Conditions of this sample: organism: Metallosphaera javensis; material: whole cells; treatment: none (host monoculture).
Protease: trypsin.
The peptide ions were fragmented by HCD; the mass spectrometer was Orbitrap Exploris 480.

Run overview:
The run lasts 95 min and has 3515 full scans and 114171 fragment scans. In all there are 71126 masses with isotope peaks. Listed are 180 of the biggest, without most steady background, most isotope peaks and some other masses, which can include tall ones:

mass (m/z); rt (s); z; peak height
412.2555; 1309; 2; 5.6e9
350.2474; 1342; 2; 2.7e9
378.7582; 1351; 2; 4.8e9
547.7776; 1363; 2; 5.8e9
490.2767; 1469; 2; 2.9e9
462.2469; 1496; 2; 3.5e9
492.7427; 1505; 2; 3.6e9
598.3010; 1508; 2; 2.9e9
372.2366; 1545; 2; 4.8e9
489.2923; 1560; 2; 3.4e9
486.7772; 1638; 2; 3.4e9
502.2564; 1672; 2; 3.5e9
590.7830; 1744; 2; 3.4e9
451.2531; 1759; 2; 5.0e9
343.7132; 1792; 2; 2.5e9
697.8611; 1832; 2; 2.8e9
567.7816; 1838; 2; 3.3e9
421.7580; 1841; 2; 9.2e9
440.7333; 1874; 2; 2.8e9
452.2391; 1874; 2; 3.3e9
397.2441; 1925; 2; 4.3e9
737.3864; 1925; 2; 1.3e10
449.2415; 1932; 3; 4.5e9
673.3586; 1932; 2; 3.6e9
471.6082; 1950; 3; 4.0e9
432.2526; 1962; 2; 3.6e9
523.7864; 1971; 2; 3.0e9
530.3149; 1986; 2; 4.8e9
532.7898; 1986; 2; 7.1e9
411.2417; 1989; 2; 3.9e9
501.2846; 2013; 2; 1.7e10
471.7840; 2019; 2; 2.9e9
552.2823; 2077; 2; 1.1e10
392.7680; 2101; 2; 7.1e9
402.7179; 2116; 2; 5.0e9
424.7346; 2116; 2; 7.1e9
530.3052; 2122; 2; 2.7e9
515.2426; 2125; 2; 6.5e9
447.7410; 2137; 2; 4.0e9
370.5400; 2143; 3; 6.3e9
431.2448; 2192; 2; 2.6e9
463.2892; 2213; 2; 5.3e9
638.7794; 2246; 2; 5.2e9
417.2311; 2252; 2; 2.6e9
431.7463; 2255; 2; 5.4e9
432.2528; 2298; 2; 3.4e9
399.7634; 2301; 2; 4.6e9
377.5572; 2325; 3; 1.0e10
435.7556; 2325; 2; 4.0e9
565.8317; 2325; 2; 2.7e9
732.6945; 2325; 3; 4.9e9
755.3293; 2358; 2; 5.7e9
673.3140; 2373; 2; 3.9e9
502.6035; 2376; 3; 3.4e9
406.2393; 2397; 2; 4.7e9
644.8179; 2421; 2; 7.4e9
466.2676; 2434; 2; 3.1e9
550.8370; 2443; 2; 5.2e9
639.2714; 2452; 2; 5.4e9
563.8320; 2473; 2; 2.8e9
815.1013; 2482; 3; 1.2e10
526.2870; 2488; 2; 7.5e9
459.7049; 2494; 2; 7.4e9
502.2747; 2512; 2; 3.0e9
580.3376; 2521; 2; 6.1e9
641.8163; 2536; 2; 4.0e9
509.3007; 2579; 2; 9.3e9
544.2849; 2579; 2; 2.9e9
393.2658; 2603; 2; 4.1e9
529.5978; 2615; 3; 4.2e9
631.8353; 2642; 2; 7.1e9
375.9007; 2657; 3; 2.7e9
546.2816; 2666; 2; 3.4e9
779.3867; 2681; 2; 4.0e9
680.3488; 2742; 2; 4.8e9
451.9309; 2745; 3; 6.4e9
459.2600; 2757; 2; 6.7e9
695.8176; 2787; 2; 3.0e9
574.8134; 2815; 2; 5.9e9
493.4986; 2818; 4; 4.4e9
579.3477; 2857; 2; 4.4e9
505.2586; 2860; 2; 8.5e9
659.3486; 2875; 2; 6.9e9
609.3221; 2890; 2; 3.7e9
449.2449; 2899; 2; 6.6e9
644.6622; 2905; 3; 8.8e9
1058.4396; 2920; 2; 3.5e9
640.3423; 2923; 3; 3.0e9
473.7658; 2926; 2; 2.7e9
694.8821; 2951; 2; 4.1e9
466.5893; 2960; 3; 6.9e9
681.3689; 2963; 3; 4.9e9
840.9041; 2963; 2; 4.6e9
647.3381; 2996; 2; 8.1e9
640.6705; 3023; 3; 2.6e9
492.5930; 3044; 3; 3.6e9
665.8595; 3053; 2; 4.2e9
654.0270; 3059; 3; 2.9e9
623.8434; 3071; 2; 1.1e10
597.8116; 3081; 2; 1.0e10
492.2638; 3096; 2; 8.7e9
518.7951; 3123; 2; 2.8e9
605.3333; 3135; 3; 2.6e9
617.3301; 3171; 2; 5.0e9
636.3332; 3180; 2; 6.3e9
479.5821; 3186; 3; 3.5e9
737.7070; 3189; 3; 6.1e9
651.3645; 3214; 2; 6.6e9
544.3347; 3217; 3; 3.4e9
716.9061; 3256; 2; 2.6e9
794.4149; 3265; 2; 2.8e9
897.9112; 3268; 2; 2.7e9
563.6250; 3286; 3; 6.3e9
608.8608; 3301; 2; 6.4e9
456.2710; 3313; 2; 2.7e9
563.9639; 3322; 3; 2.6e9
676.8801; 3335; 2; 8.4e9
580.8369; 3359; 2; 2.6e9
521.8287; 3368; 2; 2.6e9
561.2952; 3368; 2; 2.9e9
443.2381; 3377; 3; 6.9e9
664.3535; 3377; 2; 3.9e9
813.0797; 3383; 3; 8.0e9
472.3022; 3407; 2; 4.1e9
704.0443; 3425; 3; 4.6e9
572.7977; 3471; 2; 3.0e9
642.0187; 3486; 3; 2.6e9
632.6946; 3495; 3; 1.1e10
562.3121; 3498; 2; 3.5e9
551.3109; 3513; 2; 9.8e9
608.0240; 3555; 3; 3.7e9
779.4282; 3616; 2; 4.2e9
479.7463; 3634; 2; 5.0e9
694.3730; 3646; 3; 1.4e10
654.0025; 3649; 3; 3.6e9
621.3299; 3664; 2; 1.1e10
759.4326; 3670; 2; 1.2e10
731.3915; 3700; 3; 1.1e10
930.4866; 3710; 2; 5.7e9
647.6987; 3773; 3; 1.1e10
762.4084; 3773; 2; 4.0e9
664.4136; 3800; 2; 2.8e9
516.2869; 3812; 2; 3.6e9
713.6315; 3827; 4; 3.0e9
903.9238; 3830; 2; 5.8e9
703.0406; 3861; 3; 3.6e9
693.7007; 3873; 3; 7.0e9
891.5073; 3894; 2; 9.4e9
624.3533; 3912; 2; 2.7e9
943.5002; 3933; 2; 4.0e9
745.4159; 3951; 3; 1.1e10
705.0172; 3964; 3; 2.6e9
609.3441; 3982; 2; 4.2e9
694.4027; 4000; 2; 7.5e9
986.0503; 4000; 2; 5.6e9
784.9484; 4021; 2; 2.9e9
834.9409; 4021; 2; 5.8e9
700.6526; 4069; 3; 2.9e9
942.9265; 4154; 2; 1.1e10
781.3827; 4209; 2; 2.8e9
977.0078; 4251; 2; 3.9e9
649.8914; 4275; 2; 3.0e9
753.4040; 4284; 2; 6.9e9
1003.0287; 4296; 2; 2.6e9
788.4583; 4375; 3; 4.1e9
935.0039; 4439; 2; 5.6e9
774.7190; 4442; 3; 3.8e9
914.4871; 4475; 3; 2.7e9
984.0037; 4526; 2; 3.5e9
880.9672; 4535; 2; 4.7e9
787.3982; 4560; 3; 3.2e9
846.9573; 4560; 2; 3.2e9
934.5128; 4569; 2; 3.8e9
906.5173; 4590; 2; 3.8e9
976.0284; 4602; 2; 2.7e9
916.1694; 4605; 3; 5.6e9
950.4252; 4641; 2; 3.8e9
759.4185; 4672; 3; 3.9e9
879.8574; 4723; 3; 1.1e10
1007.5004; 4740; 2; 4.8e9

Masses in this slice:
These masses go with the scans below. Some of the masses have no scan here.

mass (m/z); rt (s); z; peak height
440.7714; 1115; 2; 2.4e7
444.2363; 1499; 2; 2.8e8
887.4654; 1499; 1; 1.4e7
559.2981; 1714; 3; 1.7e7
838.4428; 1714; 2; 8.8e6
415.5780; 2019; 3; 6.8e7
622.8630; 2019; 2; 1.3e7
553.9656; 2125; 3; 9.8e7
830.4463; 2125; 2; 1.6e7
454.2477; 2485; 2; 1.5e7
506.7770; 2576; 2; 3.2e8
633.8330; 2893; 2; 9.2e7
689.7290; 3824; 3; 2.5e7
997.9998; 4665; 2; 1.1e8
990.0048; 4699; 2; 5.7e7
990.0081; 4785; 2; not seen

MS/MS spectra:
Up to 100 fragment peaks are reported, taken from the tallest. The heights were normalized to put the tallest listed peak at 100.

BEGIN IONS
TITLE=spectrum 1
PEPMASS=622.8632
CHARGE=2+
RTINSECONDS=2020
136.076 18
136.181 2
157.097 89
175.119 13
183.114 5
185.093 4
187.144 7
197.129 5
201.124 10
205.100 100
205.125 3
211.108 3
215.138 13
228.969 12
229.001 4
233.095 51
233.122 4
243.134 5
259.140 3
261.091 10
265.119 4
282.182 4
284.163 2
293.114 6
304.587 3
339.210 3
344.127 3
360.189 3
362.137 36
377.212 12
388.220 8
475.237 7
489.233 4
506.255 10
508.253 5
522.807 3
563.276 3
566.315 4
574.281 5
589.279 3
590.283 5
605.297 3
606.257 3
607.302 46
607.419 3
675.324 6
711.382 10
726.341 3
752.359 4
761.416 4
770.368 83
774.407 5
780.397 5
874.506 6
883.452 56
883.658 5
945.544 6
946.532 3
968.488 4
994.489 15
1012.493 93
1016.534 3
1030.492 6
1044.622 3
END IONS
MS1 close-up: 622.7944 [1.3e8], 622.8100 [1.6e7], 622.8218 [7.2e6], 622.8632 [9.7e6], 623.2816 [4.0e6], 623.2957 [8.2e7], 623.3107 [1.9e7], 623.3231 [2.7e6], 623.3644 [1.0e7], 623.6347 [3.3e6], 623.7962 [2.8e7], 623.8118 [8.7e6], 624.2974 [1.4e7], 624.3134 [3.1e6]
Annotation:
- 175.119: y1
- 761.416: y6
- 874.506: y7
- 945.544: y8
- 1044.622: y9
- 522.807: y9 2+
- 566.315: y10 2+
- 201.124: b2
- 183.114: b2-H2O
- 282.182: b3-H2O
Suggested sequence: ISVALDKETLR [0.90]
Another precursor seems to contribute: TMELYTETTR, charge 2, m/z 622.79; its peaks: b2 233.095, b3 362.137, y4 506.255, y5 607.302, y6 770.368, y7 883.452, y8 1012.493

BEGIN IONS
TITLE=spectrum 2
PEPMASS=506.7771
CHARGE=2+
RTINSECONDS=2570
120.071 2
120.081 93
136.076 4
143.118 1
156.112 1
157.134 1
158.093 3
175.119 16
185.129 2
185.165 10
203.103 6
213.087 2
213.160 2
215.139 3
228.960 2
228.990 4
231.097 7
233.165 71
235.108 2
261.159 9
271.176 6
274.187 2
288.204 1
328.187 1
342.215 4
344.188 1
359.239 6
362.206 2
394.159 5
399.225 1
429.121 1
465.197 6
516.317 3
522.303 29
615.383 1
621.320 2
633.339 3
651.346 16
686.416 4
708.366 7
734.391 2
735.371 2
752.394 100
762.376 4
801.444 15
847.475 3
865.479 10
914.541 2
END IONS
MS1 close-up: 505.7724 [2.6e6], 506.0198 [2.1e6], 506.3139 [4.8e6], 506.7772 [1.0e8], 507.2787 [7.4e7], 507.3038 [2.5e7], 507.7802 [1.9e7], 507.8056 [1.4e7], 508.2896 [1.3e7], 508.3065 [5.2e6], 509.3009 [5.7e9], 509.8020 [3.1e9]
Annotation: none made
Suggested sequence: unidentified

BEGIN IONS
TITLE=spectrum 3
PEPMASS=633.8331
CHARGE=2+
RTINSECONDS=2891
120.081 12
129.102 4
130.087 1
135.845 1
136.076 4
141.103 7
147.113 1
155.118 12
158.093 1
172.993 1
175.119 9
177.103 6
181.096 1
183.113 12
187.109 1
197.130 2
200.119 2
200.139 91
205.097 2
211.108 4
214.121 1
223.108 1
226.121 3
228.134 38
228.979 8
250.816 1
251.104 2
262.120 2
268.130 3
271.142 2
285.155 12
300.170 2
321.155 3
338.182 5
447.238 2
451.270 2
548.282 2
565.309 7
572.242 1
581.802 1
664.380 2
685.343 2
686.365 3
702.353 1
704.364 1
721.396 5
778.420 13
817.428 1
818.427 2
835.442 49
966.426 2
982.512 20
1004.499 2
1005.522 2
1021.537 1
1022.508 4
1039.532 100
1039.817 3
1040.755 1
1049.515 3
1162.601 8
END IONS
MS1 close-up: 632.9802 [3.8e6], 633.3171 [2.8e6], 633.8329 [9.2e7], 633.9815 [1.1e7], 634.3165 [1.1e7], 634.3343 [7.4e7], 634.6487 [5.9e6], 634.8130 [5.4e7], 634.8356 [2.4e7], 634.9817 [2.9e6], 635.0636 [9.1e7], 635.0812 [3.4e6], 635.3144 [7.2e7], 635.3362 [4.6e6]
Annotation:
- 175.119: y1
- 338.182: y2
- 451.270: y3
- 565.309: y4
- 664.380: y5
- 721.396: y6
- 778.420: y7
- 835.442: y8
- 982.512: y9
- 1039.532: y10
- 228.134: b2
- 285.155: b3
- 702.353: b8
- 158.093: y1-NH3
- 321.155: y2-NH3
- 548.282: y4-NH3
- 1022.508: y10-NH3
- 211.108: b2-NH3
- 268.130: b3-NH3
- 200.139: a2
- 177.103: GF-CO internal
- 205.097: GF internal
- 214.121: VN internal
- 262.120: GFG internal
- 271.142: GVN internal
- 120.081: imm(F)
- 136.076: imm(Y)
Suggested sequence: NIGFGGGVNIYR [0.99]

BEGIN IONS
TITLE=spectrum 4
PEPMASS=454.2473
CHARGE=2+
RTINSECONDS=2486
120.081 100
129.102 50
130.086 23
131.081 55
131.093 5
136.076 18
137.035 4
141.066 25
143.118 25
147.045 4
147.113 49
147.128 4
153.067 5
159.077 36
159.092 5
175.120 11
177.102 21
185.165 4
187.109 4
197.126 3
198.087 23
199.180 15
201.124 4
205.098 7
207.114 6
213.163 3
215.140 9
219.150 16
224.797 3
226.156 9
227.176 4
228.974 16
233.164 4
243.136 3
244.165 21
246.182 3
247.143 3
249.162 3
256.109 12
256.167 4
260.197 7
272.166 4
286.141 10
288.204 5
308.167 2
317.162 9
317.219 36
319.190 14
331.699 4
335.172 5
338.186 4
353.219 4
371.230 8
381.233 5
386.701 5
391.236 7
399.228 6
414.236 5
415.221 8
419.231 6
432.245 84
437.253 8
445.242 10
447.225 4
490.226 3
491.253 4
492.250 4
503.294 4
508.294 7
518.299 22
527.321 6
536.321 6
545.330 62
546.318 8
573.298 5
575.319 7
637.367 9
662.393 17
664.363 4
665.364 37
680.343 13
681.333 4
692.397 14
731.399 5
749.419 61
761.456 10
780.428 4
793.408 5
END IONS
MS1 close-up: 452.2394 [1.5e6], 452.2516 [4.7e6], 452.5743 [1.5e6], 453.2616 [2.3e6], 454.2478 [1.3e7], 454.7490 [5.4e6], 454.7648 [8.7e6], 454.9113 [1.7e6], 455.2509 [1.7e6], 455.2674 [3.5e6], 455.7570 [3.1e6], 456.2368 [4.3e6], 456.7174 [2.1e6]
Annotation:
- 147.113: y1
- 260.197: y2
- 317.219: y3
- 432.245: y4
- 545.330: y5
- 692.397: y6
- 749.419: y7
- 159.077: b2
- 129.102: y1-H2O
- 130.086: y1-NH3
- 414.236: y4-H2O
- 415.221: y4-NH3
- 527.321: y5-H2O
- 338.186: y6-NH3 2+
- 141.066: b2-H2O
- 198.087: b3-H2O
- 131.081: a2
- 445.242: precursor-H2O 2+
- 177.102: GF-CO internal
- 205.098: GF internal
- 286.141: LDG internal
- 419.231: TGFL internal
- 120.081: imm(F)
Suggested sequence: GTGFLDGLK [0.99]

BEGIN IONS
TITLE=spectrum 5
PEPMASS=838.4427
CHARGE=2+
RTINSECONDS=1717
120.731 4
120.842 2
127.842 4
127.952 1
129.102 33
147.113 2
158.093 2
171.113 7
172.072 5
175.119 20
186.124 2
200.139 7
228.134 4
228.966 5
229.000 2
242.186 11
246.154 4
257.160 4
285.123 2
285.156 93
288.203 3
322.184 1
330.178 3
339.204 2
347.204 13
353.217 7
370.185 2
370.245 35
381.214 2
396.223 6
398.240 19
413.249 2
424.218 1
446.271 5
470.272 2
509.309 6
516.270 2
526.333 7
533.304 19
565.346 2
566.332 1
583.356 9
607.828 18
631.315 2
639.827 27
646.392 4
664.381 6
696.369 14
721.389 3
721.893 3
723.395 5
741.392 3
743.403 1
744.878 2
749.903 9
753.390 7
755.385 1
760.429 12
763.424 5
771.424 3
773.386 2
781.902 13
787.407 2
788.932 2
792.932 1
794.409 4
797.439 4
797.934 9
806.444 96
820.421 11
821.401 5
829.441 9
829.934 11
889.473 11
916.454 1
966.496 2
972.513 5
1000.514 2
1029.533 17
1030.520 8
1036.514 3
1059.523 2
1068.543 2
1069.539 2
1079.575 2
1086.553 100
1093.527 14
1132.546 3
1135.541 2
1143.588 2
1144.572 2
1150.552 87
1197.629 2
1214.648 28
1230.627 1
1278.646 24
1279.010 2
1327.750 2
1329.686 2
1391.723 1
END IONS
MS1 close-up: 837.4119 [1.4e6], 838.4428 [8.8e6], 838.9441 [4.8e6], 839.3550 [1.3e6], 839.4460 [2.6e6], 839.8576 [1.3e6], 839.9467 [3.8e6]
Annotation:
- 175.119: y1
- 246.154: y2
- 347.204: y3
- 446.271: y4
- 533.304: y5
- 646.392: y6
- 760.429: y7
- 889.473: y8
- 1036.514: y9
- 1093.527: y10
- 1150.552: y11
- 1278.646: y12
- 639.827: y12 2+
- 1391.723: y13
- 696.369: y13 2+
- 753.390: y14 2+
- 781.902: y15 2+
- 171.113: b2
- 285.156: b3
- 398.240: b4
- 526.333: b5
- 583.356: b6
- 787.407: b8
- 916.454: b9
- 1143.588: b11
- 1329.686: b13
- 158.093: y1-NH3
- 330.178: y3-NH3
- 743.403: y7-NH3
- 972.513: y9-CH4SO
- 1029.533: y10-CH4SO
- 1086.553: y11-CH4SO
- 1132.546: y11-H2O
- 1214.648: y12-CH4SO
- 607.828: y12-CH4SO 2+
- 631.315: y12-NH3 2+
- 721.389: y14-CH4SO 2+
- 744.878: y14-NH3 2+
- 749.903: y15-CH4SO 2+
- 773.386: y15-NH3 2+
- 381.214: b4-NH3
- 509.309: b5-NH3
- 565.346: b6-H2O
- 566.332: b6-NH3
- 966.496: b10-CH4SO
- 257.160: a3
- 370.245: a4
- 806.444: precursor-CH4SO 2+
- 829.441: precursor-H2O 2+
- 829.934: precursor-NH3 2+
- 172.072: GN internal
- 186.124: KG internal
- 200.139: NL-CO internal
- 228.134: NL internal
- 242.186: LK internal
- 413.249: GNLK internal
- 721.893: y14-CH4SO 2+ 13C
Suggested sequence: IGNLKGGM(+15.99)ENISVTAR [0.99]

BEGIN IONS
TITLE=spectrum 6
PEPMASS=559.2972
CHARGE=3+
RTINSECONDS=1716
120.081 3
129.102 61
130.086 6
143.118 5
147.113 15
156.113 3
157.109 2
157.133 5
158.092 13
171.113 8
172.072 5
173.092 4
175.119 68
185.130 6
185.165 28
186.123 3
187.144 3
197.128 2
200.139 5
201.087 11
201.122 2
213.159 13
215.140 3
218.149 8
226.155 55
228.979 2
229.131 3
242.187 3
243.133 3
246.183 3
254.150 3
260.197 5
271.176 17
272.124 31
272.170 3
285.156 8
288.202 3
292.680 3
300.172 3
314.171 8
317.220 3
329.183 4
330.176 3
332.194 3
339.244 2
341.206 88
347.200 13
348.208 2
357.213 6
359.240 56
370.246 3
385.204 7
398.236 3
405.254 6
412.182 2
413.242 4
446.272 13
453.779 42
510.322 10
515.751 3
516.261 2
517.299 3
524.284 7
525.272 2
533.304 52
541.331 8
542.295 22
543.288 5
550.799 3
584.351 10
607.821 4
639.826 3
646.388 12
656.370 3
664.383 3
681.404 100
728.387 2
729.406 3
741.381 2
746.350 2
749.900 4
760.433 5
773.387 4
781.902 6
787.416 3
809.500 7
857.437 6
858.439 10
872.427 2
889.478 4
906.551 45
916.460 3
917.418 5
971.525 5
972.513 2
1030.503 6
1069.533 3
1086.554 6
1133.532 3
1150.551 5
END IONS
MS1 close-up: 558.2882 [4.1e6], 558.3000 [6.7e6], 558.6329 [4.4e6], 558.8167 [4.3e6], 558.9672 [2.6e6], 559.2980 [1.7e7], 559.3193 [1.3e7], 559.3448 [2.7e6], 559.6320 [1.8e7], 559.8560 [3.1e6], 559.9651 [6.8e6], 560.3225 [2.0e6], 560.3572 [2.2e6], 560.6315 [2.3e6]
Same neutral mass as scan 5, at another charge and at about the same time. Shared peaks include scan 5's y4, y5, y6, y7, y8, y11, y12 2+ and y15 2+.
Annotation:
- 175.119: y1
- 347.200: y3
- 446.272: y4
- 533.304: y5
- 646.388: y6
- 760.433: y7
- 889.478: y8
- 1150.551: y11
- 639.826: y12 2+
- 781.902: y15 2+
- 171.113: b2
- 285.156: b3
- 398.236: b4
- 787.416: b8
- 916.460: b9
- 1030.503: b10
- 515.751: b10 2+
- 157.109: y1-H2O
- 158.092: y1-NH3
- 229.131: y2-NH3
- 330.176: y3-NH3
- 972.513: y9-CH4SO
- 1086.554: y11-CH4SO
- 1133.532: y11-NH3
- 749.900: y15-CH4SO 2+
- 773.387: y15-NH3 2+
- 385.204: b8-H2O 2+
- 143.118: a2
- 370.246: a4
Suggested sequence: IGNLKGGM(+15.99)ENISVTAR [0.99]

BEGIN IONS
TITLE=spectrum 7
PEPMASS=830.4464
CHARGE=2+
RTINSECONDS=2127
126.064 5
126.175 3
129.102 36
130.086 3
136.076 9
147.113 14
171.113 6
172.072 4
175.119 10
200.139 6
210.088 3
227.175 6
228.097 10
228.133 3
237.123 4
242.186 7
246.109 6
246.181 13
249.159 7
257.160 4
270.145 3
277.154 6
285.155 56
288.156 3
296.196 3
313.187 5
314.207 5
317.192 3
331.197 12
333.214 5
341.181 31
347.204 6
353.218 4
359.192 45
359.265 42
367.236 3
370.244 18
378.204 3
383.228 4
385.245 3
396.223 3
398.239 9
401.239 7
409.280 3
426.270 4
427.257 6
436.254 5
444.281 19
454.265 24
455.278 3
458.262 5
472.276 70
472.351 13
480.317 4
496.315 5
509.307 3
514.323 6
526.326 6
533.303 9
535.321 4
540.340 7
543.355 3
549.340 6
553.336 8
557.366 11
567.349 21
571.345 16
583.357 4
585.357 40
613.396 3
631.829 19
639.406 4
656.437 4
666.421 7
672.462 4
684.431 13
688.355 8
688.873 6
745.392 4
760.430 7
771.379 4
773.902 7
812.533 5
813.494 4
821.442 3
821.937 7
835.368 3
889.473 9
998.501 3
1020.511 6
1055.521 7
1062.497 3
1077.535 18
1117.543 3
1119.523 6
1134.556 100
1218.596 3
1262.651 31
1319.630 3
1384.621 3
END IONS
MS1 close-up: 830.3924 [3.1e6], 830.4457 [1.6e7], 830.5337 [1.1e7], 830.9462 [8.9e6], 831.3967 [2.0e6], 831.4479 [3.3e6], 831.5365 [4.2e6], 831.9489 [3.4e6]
Against scan 6, the neutral mass is about 15.99 Da lighter. The peaks in common include that scan's b2, b3, b4, y1, y3, y5, y7 and y8. Moved by the same mass, divided by the ion's charge: that scan's y11 to 1134.556, y12 2+ to 631.829, y15 2+ to 773.902.
Annotation:
- 175.119: y1
- 347.204: y3
- 533.303: y5
- 760.430: y7
- 889.473: y8
- 1020.511: y9
- 1077.535: y10
- 1134.556: y11
- 1262.651: y12
- 631.829: y12 2+
- 745.392: y14 2+
- 773.902: y15 2+
- 171.113: b2
- 285.155: b3
- 398.239: b4
- 583.357: b6
- 509.307: b5-NH3
- 257.160: a3
- 370.244: a4
- 821.442: precursor-H2O 2+
- 821.937: precursor-NH3 2+
- 270.145: SVT-H2O internal
- 288.156: SVT internal
- 359.192: SVTA internal
- 401.239: ISVT internal
Suggested sequence: IGNLKGGMENISVTAR [0.99]
Another precursor seems to contribute: IYTYGGGIM(+15.99)GQADAAR, charge 2, m/z 830.39; its peaks: b2 277.154, y3 317.192, b3 378.204, y8 835.368, y11 1062.497, y12 1119.523

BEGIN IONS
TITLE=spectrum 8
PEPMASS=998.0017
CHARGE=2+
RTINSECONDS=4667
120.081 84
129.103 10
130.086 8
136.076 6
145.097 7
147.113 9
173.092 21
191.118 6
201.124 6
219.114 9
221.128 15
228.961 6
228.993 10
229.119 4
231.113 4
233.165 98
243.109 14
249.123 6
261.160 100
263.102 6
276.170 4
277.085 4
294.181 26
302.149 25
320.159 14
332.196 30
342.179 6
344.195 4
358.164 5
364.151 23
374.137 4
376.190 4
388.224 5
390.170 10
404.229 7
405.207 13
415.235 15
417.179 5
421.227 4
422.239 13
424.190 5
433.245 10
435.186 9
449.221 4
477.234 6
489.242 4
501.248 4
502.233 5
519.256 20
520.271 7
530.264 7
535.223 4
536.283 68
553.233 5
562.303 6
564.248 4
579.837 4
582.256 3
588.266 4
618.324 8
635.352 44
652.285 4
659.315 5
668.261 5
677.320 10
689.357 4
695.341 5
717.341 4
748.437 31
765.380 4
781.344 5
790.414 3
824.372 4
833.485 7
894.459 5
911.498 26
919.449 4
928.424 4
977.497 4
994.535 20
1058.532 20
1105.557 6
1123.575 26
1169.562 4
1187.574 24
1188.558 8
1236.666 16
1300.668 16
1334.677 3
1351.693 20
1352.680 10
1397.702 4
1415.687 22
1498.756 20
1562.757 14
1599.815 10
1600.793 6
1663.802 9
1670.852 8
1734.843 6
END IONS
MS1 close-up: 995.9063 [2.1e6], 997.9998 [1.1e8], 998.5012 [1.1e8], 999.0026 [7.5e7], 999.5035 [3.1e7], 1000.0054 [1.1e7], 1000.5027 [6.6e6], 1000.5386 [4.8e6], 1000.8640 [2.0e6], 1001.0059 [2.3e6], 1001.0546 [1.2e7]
Annotation:
- 147.113: y1
- 294.181: y2
- 422.239: y3
- 536.283: y4
- 635.352: y5
- 748.437: y6
- 911.498: y7
- 1058.532: y8
- 1187.574: y9
- 1300.668: y10
- 1415.687: y11
- 1562.757: y12
- 1663.802: y13
- 1734.843: y14
- 261.160: b2
- 332.196: b3
- 433.245: b4
- 695.341: b6
- 129.103: y1-H2O
- 130.086: y1-NH3
- 276.170: y2-H2O
- 404.229: y3-H2O
- 519.256: y4-NH3
- 618.324: y5-NH3
- 994.535: y8-CH4SO
- 1123.575: y9-CH4SO
- 1169.562: y9-H2O
- 1236.666: y10-CH4SO
- 1351.693: y11-CH4SO
- 1498.756: y12-CH4SO
- 1599.815: y13-CH4SO
- 1670.852: y14-CH4SO
- 415.235: b4-H2O
- 562.303: b5-H2O
- 790.414: b7-H2O
- 919.449: b8-H2O
- 233.165: a2
- 145.097: AT-CO internal
- 173.092: AT internal
- 191.118: FA-CO internal
- 201.124: DL-CO internal
- 219.114: FA internal
- 221.128: TF-CO internal
- 229.119: DL internal
- 231.113: TF-H2O internal
- 243.109: NQ internal
- 249.123: TF internal
- 263.102: FD internal
- 277.085: EM(+15.99) internal
- 302.149: FAT-H2O internal
- 320.159: FAT internal
- 342.179: VNQ internal
- 364.151: TFD internal
- 376.190: FDL internal
- 390.170: LEM(+15.99) internal
- 424.190: M(+15.99)YL internal
- 435.186: ATFD internal
- 477.234: TFDL internal
- 489.242: VNQF internal
- 553.233: LEM(+15.99)Y internal
- 120.081: imm(F)
- 136.076: imm(Y)
Suggested sequence: LFATFDLEM(+15.99)YLVNQFK [0.99]

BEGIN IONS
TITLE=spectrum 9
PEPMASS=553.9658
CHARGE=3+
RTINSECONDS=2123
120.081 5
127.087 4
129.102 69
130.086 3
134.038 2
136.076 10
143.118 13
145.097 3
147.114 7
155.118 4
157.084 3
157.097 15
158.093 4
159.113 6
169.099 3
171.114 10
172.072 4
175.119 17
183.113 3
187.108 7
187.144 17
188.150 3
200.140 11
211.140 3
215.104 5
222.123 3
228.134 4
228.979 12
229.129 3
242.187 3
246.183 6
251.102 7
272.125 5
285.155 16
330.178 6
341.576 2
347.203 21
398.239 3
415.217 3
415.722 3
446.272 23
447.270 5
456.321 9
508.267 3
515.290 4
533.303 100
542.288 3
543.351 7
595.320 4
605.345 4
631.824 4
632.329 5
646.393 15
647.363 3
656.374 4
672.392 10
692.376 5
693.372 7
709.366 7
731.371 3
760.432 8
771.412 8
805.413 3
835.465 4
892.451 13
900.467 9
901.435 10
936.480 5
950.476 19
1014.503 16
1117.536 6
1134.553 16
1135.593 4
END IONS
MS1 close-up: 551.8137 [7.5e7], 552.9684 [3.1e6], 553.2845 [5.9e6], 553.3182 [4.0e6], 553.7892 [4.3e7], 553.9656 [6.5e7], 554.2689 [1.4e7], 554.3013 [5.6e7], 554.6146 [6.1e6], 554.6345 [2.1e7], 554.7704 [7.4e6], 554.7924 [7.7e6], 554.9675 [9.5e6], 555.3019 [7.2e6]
The same neutral mass as scan 7, in a different charge state and at about the same time. Recurring here: that scan's b3, b4, y1, y3, y5, y7, y11 and y12 2+.
Annotation:
- 175.119: y1
- 347.203: y3
- 446.272: y4
- 533.303: y5
- 646.393: y6
- 760.432: y7
- 1134.553: y11
- 631.824: y12 2+
- 171.114: b2
- 285.155: b3
- 398.239: b4
- 771.412: b8
- 900.467: b9
- 1014.503: b10
- 158.093: y1-NH3
- 229.129: y2-NH3
- 330.178: y3-NH3
- 515.290: y5-H2O
- 1117.536: y11-NH3
- 143.118: a2
- 159.113: SV-CO internal
- 169.099: SV-H2O internal
- 172.072: GN internal
- 187.108: SV internal
- 200.140: NL-CO internal
- 228.134: NL internal
- 242.187: LK internal
- 632.329: y12 2+ 13C
Suggested sequence: IGNLKGGMENISVTAR [0.99]

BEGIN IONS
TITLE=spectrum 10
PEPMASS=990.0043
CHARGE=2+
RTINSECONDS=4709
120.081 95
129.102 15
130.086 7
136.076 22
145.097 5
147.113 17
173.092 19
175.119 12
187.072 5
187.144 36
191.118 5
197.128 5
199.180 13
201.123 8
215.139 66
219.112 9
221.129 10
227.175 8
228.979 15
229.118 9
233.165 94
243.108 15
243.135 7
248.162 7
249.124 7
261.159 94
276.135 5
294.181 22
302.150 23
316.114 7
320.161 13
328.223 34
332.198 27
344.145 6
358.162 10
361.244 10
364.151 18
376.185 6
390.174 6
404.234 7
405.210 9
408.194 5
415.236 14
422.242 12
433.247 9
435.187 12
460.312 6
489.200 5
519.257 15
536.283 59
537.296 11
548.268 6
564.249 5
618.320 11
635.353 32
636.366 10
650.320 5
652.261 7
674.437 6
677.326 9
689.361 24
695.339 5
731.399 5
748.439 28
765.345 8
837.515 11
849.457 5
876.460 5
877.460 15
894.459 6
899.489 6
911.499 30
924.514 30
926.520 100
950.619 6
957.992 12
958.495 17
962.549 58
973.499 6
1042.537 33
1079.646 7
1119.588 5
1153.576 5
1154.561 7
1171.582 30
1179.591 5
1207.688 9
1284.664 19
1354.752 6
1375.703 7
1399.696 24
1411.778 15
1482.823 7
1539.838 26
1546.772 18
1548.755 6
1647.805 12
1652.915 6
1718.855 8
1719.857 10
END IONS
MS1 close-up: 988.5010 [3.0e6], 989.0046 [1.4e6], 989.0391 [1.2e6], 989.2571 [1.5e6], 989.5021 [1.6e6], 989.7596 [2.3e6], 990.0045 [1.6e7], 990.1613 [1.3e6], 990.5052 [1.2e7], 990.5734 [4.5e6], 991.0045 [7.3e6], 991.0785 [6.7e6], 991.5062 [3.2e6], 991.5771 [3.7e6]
Compared with scan 8, this peptide measures about 15.99 Da lighter. The peaks in common include scan 8's b6, y1, y2, y3, y4, y5, y6 and y7. Shifted by that mass: scan 8's y8 to 1042.537, y9 to 1171.582, y10 to 1284.664, y11 to 1399.696, y12 to 1546.772.
Annotation:
- 147.113: y1
- 294.181: y2
- 422.242: y3
- 536.283: y4
- 635.353: y5
- 748.439: y6
- 911.499: y7
- 1042.537: y8
- 1171.582: y9
- 1284.664: y10
- 1399.696: y11
- 1546.772: y12
- 1647.805: y13
- 1718.855: y14
- 261.159: b2
- 332.198: b3
- 433.247: b4
- 695.339: b6
- 129.102: y1-H2O
- 130.086: y1-NH3
- 405.210: y3-NH3
- 519.257: y4-NH3
- 618.320: y5-NH3
- 731.399: y6-NH3
- 894.459: y7-NH3
- 1153.576: y9-H2O
- 1154.561: y9-NH3
- 415.236: b4-H2O
- 677.326: b6-H2O
- 233.165: a2
- 145.097: AT-CO internal
- 173.092: AT internal
- 191.118: FA-CO internal
- 201.123: DL-CO internal
- 215.139: LE-CO internal
- 219.112: FA internal
- 221.129: TF-CO internal
- 229.118: DL internal
- 243.108: NQ internal
- 243.135: LE internal
- 249.124: TF internal
- 276.135: QF internal
- 302.150: FAT-H2O internal
- 320.161: FAT internal
- 358.162: DLE internal
- 364.151: TFD internal
- 376.185: FDL internal
- 408.194: MYL internal
- 435.187: ATFD internal
- 489.200: DLEM internal
- 120.081: imm(F)
- 136.076: imm(Y)
- 1719.857: y14 13C
Suggested sequence: LFATFDLEMYLVNQFK [0.99]

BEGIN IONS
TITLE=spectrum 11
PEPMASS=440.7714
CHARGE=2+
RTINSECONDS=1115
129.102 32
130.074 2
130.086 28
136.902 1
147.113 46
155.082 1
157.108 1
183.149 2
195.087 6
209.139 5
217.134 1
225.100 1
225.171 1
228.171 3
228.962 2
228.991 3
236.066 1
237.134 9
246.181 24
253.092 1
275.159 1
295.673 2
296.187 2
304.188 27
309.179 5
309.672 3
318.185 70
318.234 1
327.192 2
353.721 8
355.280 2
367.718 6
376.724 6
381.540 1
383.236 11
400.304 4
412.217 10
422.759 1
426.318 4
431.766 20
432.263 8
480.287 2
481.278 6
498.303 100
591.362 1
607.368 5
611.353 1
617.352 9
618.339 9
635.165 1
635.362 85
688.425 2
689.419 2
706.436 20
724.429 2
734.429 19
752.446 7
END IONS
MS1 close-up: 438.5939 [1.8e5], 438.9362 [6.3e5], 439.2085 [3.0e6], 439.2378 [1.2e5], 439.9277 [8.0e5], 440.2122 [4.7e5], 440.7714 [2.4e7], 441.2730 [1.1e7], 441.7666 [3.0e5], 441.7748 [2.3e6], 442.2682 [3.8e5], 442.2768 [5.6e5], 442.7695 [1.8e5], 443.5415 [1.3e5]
Annotation:
- 147.113: y1
- 246.181: y2
- 383.236: y3
- 611.353: y5
- 724.429: y6
- 498.303: b4
- 635.362: b5
- 318.185: b5 2+
- 734.429: b6
- 367.718: b6 2+
- 129.102: y1-H2O
- 130.086: y1-NH3
- 228.171: y2-H2O
- 353.721: y6-H2O 2+
- 480.287: b4-H2O
- 481.278: b4-NH3
- 617.352: b5-H2O
- 618.339: b5-NH3
- 309.179: b5-H2O 2+
- 309.672: b5-NH3 2+
- 355.280: a3
- 607.368: a5
- 706.436: a6
- 431.766: precursor-H2O 2+
- 432.263: precursor-NH3 2+
- 209.139: HV-CO internal
- 225.100: DH-CO internal
- 237.134: HV internal
- 253.092: DH internal
Suggested sequence: RLIDHVK [0.95]

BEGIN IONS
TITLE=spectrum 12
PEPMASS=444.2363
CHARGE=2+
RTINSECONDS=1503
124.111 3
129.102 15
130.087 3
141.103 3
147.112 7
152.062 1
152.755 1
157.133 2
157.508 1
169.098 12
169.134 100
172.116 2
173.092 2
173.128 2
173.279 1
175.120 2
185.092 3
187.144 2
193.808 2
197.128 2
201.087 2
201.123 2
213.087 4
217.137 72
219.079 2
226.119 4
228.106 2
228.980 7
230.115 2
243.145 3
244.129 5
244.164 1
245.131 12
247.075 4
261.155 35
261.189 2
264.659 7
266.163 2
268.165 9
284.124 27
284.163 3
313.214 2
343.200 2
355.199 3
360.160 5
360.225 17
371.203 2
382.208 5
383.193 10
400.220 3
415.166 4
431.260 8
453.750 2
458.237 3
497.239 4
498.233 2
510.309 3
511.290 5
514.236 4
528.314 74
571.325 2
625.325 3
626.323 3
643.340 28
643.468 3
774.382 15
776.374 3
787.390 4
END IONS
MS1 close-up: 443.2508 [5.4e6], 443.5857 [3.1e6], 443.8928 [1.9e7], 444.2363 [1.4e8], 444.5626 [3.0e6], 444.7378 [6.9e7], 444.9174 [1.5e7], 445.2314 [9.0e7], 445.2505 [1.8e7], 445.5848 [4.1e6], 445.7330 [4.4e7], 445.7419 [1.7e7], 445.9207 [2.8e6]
Annotation:
- 147.112: y1
- 261.155: y2
- 360.225: y3
- 431.260: y4
- 528.314: y5
- 264.659: y5 2+
- 643.340: y6
- 774.382: y7
- 245.131: b2
- 360.160: b3
- 129.102: y1-H2O
- 130.087: y1-NH3
- 243.145: y2-H2O
- 244.129: y2-NH3
- 343.200: y3-NH3
- 511.290: y5-NH3
- 625.325: y6-H2O
- 217.137: a2
- 141.103: PA-CO internal
- 169.098: PA internal
- 185.092: DP-CO internal
- 213.087: DP internal
- 219.079: MD-CO internal
- 247.075: MD internal
- 268.165: PAV internal
- 284.124: DPA internal
- 382.208: PAVN internal
- 383.193: DPAV internal
- 415.166: MDPA internal
Suggested sequence: LMDPAVNK [0.99]

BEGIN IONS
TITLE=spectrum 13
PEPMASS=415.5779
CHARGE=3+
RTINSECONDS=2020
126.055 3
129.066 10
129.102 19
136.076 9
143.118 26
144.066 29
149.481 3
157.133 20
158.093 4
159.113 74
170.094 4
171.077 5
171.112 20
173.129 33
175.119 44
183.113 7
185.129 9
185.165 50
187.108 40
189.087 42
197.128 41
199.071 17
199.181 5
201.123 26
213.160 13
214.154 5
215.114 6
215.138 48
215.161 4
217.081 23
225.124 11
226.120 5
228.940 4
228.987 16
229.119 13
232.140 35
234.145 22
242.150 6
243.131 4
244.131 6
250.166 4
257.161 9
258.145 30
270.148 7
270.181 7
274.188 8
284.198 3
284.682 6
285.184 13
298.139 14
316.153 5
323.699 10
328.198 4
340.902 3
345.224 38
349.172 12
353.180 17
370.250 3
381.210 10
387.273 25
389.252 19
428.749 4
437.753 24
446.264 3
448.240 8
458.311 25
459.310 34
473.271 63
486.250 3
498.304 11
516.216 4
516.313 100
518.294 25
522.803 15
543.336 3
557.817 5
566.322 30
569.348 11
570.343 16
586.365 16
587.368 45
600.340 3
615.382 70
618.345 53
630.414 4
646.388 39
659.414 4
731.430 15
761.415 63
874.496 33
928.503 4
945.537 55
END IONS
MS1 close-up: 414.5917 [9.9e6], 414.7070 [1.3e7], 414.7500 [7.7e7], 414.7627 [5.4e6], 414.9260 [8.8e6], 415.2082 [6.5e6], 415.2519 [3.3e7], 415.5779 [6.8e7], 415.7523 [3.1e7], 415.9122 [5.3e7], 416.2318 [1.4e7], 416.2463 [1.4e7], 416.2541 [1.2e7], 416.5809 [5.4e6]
The same neutral mass as scan 1, at another charge and at about the same time. Recurring here: scan 1's b2, y1, y6, y7, y8, y9 2+ and y10 2+.
Annotation:
- 175.119: y1
- 389.252: y3
- 518.294: y4
- 646.388: y5
- 323.699: y5 2+
- 761.415: y6
- 381.210: y6 2+
- 874.496: y7
- 437.753: y7 2+
- 945.537: y8
- 473.271: y8 2+
- 522.803: y9 2+
- 566.322: y10 2+
- 201.123: b2
- 158.093: y1-NH3
- 928.503: y8-NH3
- 183.113: b2-H2O
- 173.129: a2
- 258.145: SVA internal
- 284.198: VAL internal
Suggested sequence: ISVALDKETLR [0.99]

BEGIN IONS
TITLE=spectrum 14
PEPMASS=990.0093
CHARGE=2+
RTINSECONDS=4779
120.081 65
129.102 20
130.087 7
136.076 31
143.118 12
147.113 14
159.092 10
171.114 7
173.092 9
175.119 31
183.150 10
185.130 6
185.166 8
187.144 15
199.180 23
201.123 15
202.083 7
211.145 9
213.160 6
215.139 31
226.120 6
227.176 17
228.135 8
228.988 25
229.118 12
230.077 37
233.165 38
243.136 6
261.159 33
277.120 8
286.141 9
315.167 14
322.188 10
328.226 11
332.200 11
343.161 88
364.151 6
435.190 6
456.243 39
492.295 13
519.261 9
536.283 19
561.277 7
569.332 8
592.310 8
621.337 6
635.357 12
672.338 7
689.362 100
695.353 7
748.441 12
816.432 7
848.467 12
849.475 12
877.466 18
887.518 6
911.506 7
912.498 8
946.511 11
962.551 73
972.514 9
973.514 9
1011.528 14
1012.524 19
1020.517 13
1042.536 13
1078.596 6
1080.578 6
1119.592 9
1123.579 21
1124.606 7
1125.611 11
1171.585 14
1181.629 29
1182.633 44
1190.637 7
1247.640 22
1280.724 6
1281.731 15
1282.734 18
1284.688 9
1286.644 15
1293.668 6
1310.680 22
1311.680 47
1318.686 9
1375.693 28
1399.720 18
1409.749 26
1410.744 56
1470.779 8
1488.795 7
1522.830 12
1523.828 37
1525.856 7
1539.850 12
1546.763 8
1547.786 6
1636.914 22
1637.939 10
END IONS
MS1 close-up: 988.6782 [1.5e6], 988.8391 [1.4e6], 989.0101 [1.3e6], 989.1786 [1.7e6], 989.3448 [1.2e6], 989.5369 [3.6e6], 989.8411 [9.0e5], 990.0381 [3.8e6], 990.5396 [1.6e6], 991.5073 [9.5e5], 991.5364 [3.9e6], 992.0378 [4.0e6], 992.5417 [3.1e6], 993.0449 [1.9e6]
The same precursor as scan 10. Recurring here: scan 10's y5, y6, y7, y8, y9, y10, y11 and y12.
Annotation:
- 147.113: y1
- 536.283: y4
- 635.357: y5
- 748.441: y6
- 911.506: y7
- 1042.536: y8
- 1171.585: y9
- 1284.688: y10
- 1399.720: y11
- 1546.763: y12
- 261.159: b2
- 332.200: b3
- 695.353: b6
- 129.102: y1-H2O
- 130.087: y1-NH3
- 519.261: y4-NH3
- 233.165: a2
- 120.081: imm(F)
- 136.076: imm(Y)
Suggested sequence: LFATFDLEMYLVNQFK [0.90]

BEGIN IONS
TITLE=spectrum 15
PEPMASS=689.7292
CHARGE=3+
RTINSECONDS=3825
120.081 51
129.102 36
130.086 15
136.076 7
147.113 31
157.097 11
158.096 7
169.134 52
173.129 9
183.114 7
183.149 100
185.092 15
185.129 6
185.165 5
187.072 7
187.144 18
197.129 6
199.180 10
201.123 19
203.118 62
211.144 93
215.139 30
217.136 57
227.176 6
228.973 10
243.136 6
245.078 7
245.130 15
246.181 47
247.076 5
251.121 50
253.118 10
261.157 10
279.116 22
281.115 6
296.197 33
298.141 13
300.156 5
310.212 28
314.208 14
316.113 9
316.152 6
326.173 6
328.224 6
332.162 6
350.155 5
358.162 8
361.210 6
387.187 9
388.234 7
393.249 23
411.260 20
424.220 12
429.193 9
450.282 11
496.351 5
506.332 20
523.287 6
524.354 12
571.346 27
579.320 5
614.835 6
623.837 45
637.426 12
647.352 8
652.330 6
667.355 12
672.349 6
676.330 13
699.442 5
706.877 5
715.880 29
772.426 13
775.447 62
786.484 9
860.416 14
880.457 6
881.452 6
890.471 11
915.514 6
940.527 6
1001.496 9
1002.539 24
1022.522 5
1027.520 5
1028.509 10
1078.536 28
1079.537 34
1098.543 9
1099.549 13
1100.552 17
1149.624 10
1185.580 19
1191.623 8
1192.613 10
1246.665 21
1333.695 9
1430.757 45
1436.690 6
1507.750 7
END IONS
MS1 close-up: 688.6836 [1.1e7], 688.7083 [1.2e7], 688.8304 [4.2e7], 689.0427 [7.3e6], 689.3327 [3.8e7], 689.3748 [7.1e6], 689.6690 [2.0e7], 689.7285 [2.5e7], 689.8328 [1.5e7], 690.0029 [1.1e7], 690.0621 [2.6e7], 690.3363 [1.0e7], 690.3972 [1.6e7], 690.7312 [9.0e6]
Annotation:
- 147.113: y1
- 246.181: y2
- 361.210: y3
- 571.346: y5
- 699.442: y6
- 786.484: y7
- 915.514: y8
- 1002.539: y9
- 1149.624: y10
- 1246.665: y11
- 623.837: y11 2+
- 1333.695: y12
- 667.355: y12 2+
- 1430.757: y13
- 715.880: y13 2+
- 772.426: y14 2+
- 211.144: b2
- 310.212: b3
- 411.260: b4
- 637.426: b6
- 129.102: y1-H2O
- 130.086: y1-NH3
- 614.835: y11-H2O 2+
- 706.877: y13-H2O 2+
- 393.249: b4-H2O
- 506.332: b5-H2O
- 183.149: a2
- 157.097: PS-CO internal
- 173.129: VT-CO internal
- 183.114: VT-H2O internal
- 185.092: PS internal
- 187.144: TI-CO internal
- 197.129: TI-H2O internal
- 199.180: II-CO internal
- 201.123: VT internal
- 215.139: TI internal
- 227.176: II internal
- 245.130: PF internal
- 296.197: LVT-H2O internal
- 314.208: LVT internal
- 326.173: PID internal
- 328.224: TII internal
- 332.162: SPF internal
- 676.330: PFSESK internal
- 120.081: imm(F)
Suggested sequence: PLVTIIPSPFSESKPIDVK [0.99]

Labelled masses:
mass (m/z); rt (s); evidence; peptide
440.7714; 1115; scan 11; RLIDHVK
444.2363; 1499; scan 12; LMDPAVNK
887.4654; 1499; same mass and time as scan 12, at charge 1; LMDPAVNK
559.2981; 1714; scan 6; IGNLKGGM(+15.99)ENISVTAR
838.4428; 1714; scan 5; IGNLKGGM(+15.99)ENISVTAR
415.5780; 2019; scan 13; ISVALDKETLR
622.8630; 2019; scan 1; ISVALDKETLR
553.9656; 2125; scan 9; IGNLKGGMENISVTAR
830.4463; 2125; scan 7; IGNLKGGMENISVTAR
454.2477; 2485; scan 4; GTGFLDGLK
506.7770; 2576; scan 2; unassigned
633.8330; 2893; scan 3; NIGFGGGVNIYR
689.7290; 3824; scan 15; PLVTIIPSPFSESKPIDVK
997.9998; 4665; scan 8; LFATFDLEM(+15.99)YLVNQFK
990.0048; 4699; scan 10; LFATFDLEMYLVNQFK
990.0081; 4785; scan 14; LFATFDLEMYLVNQFK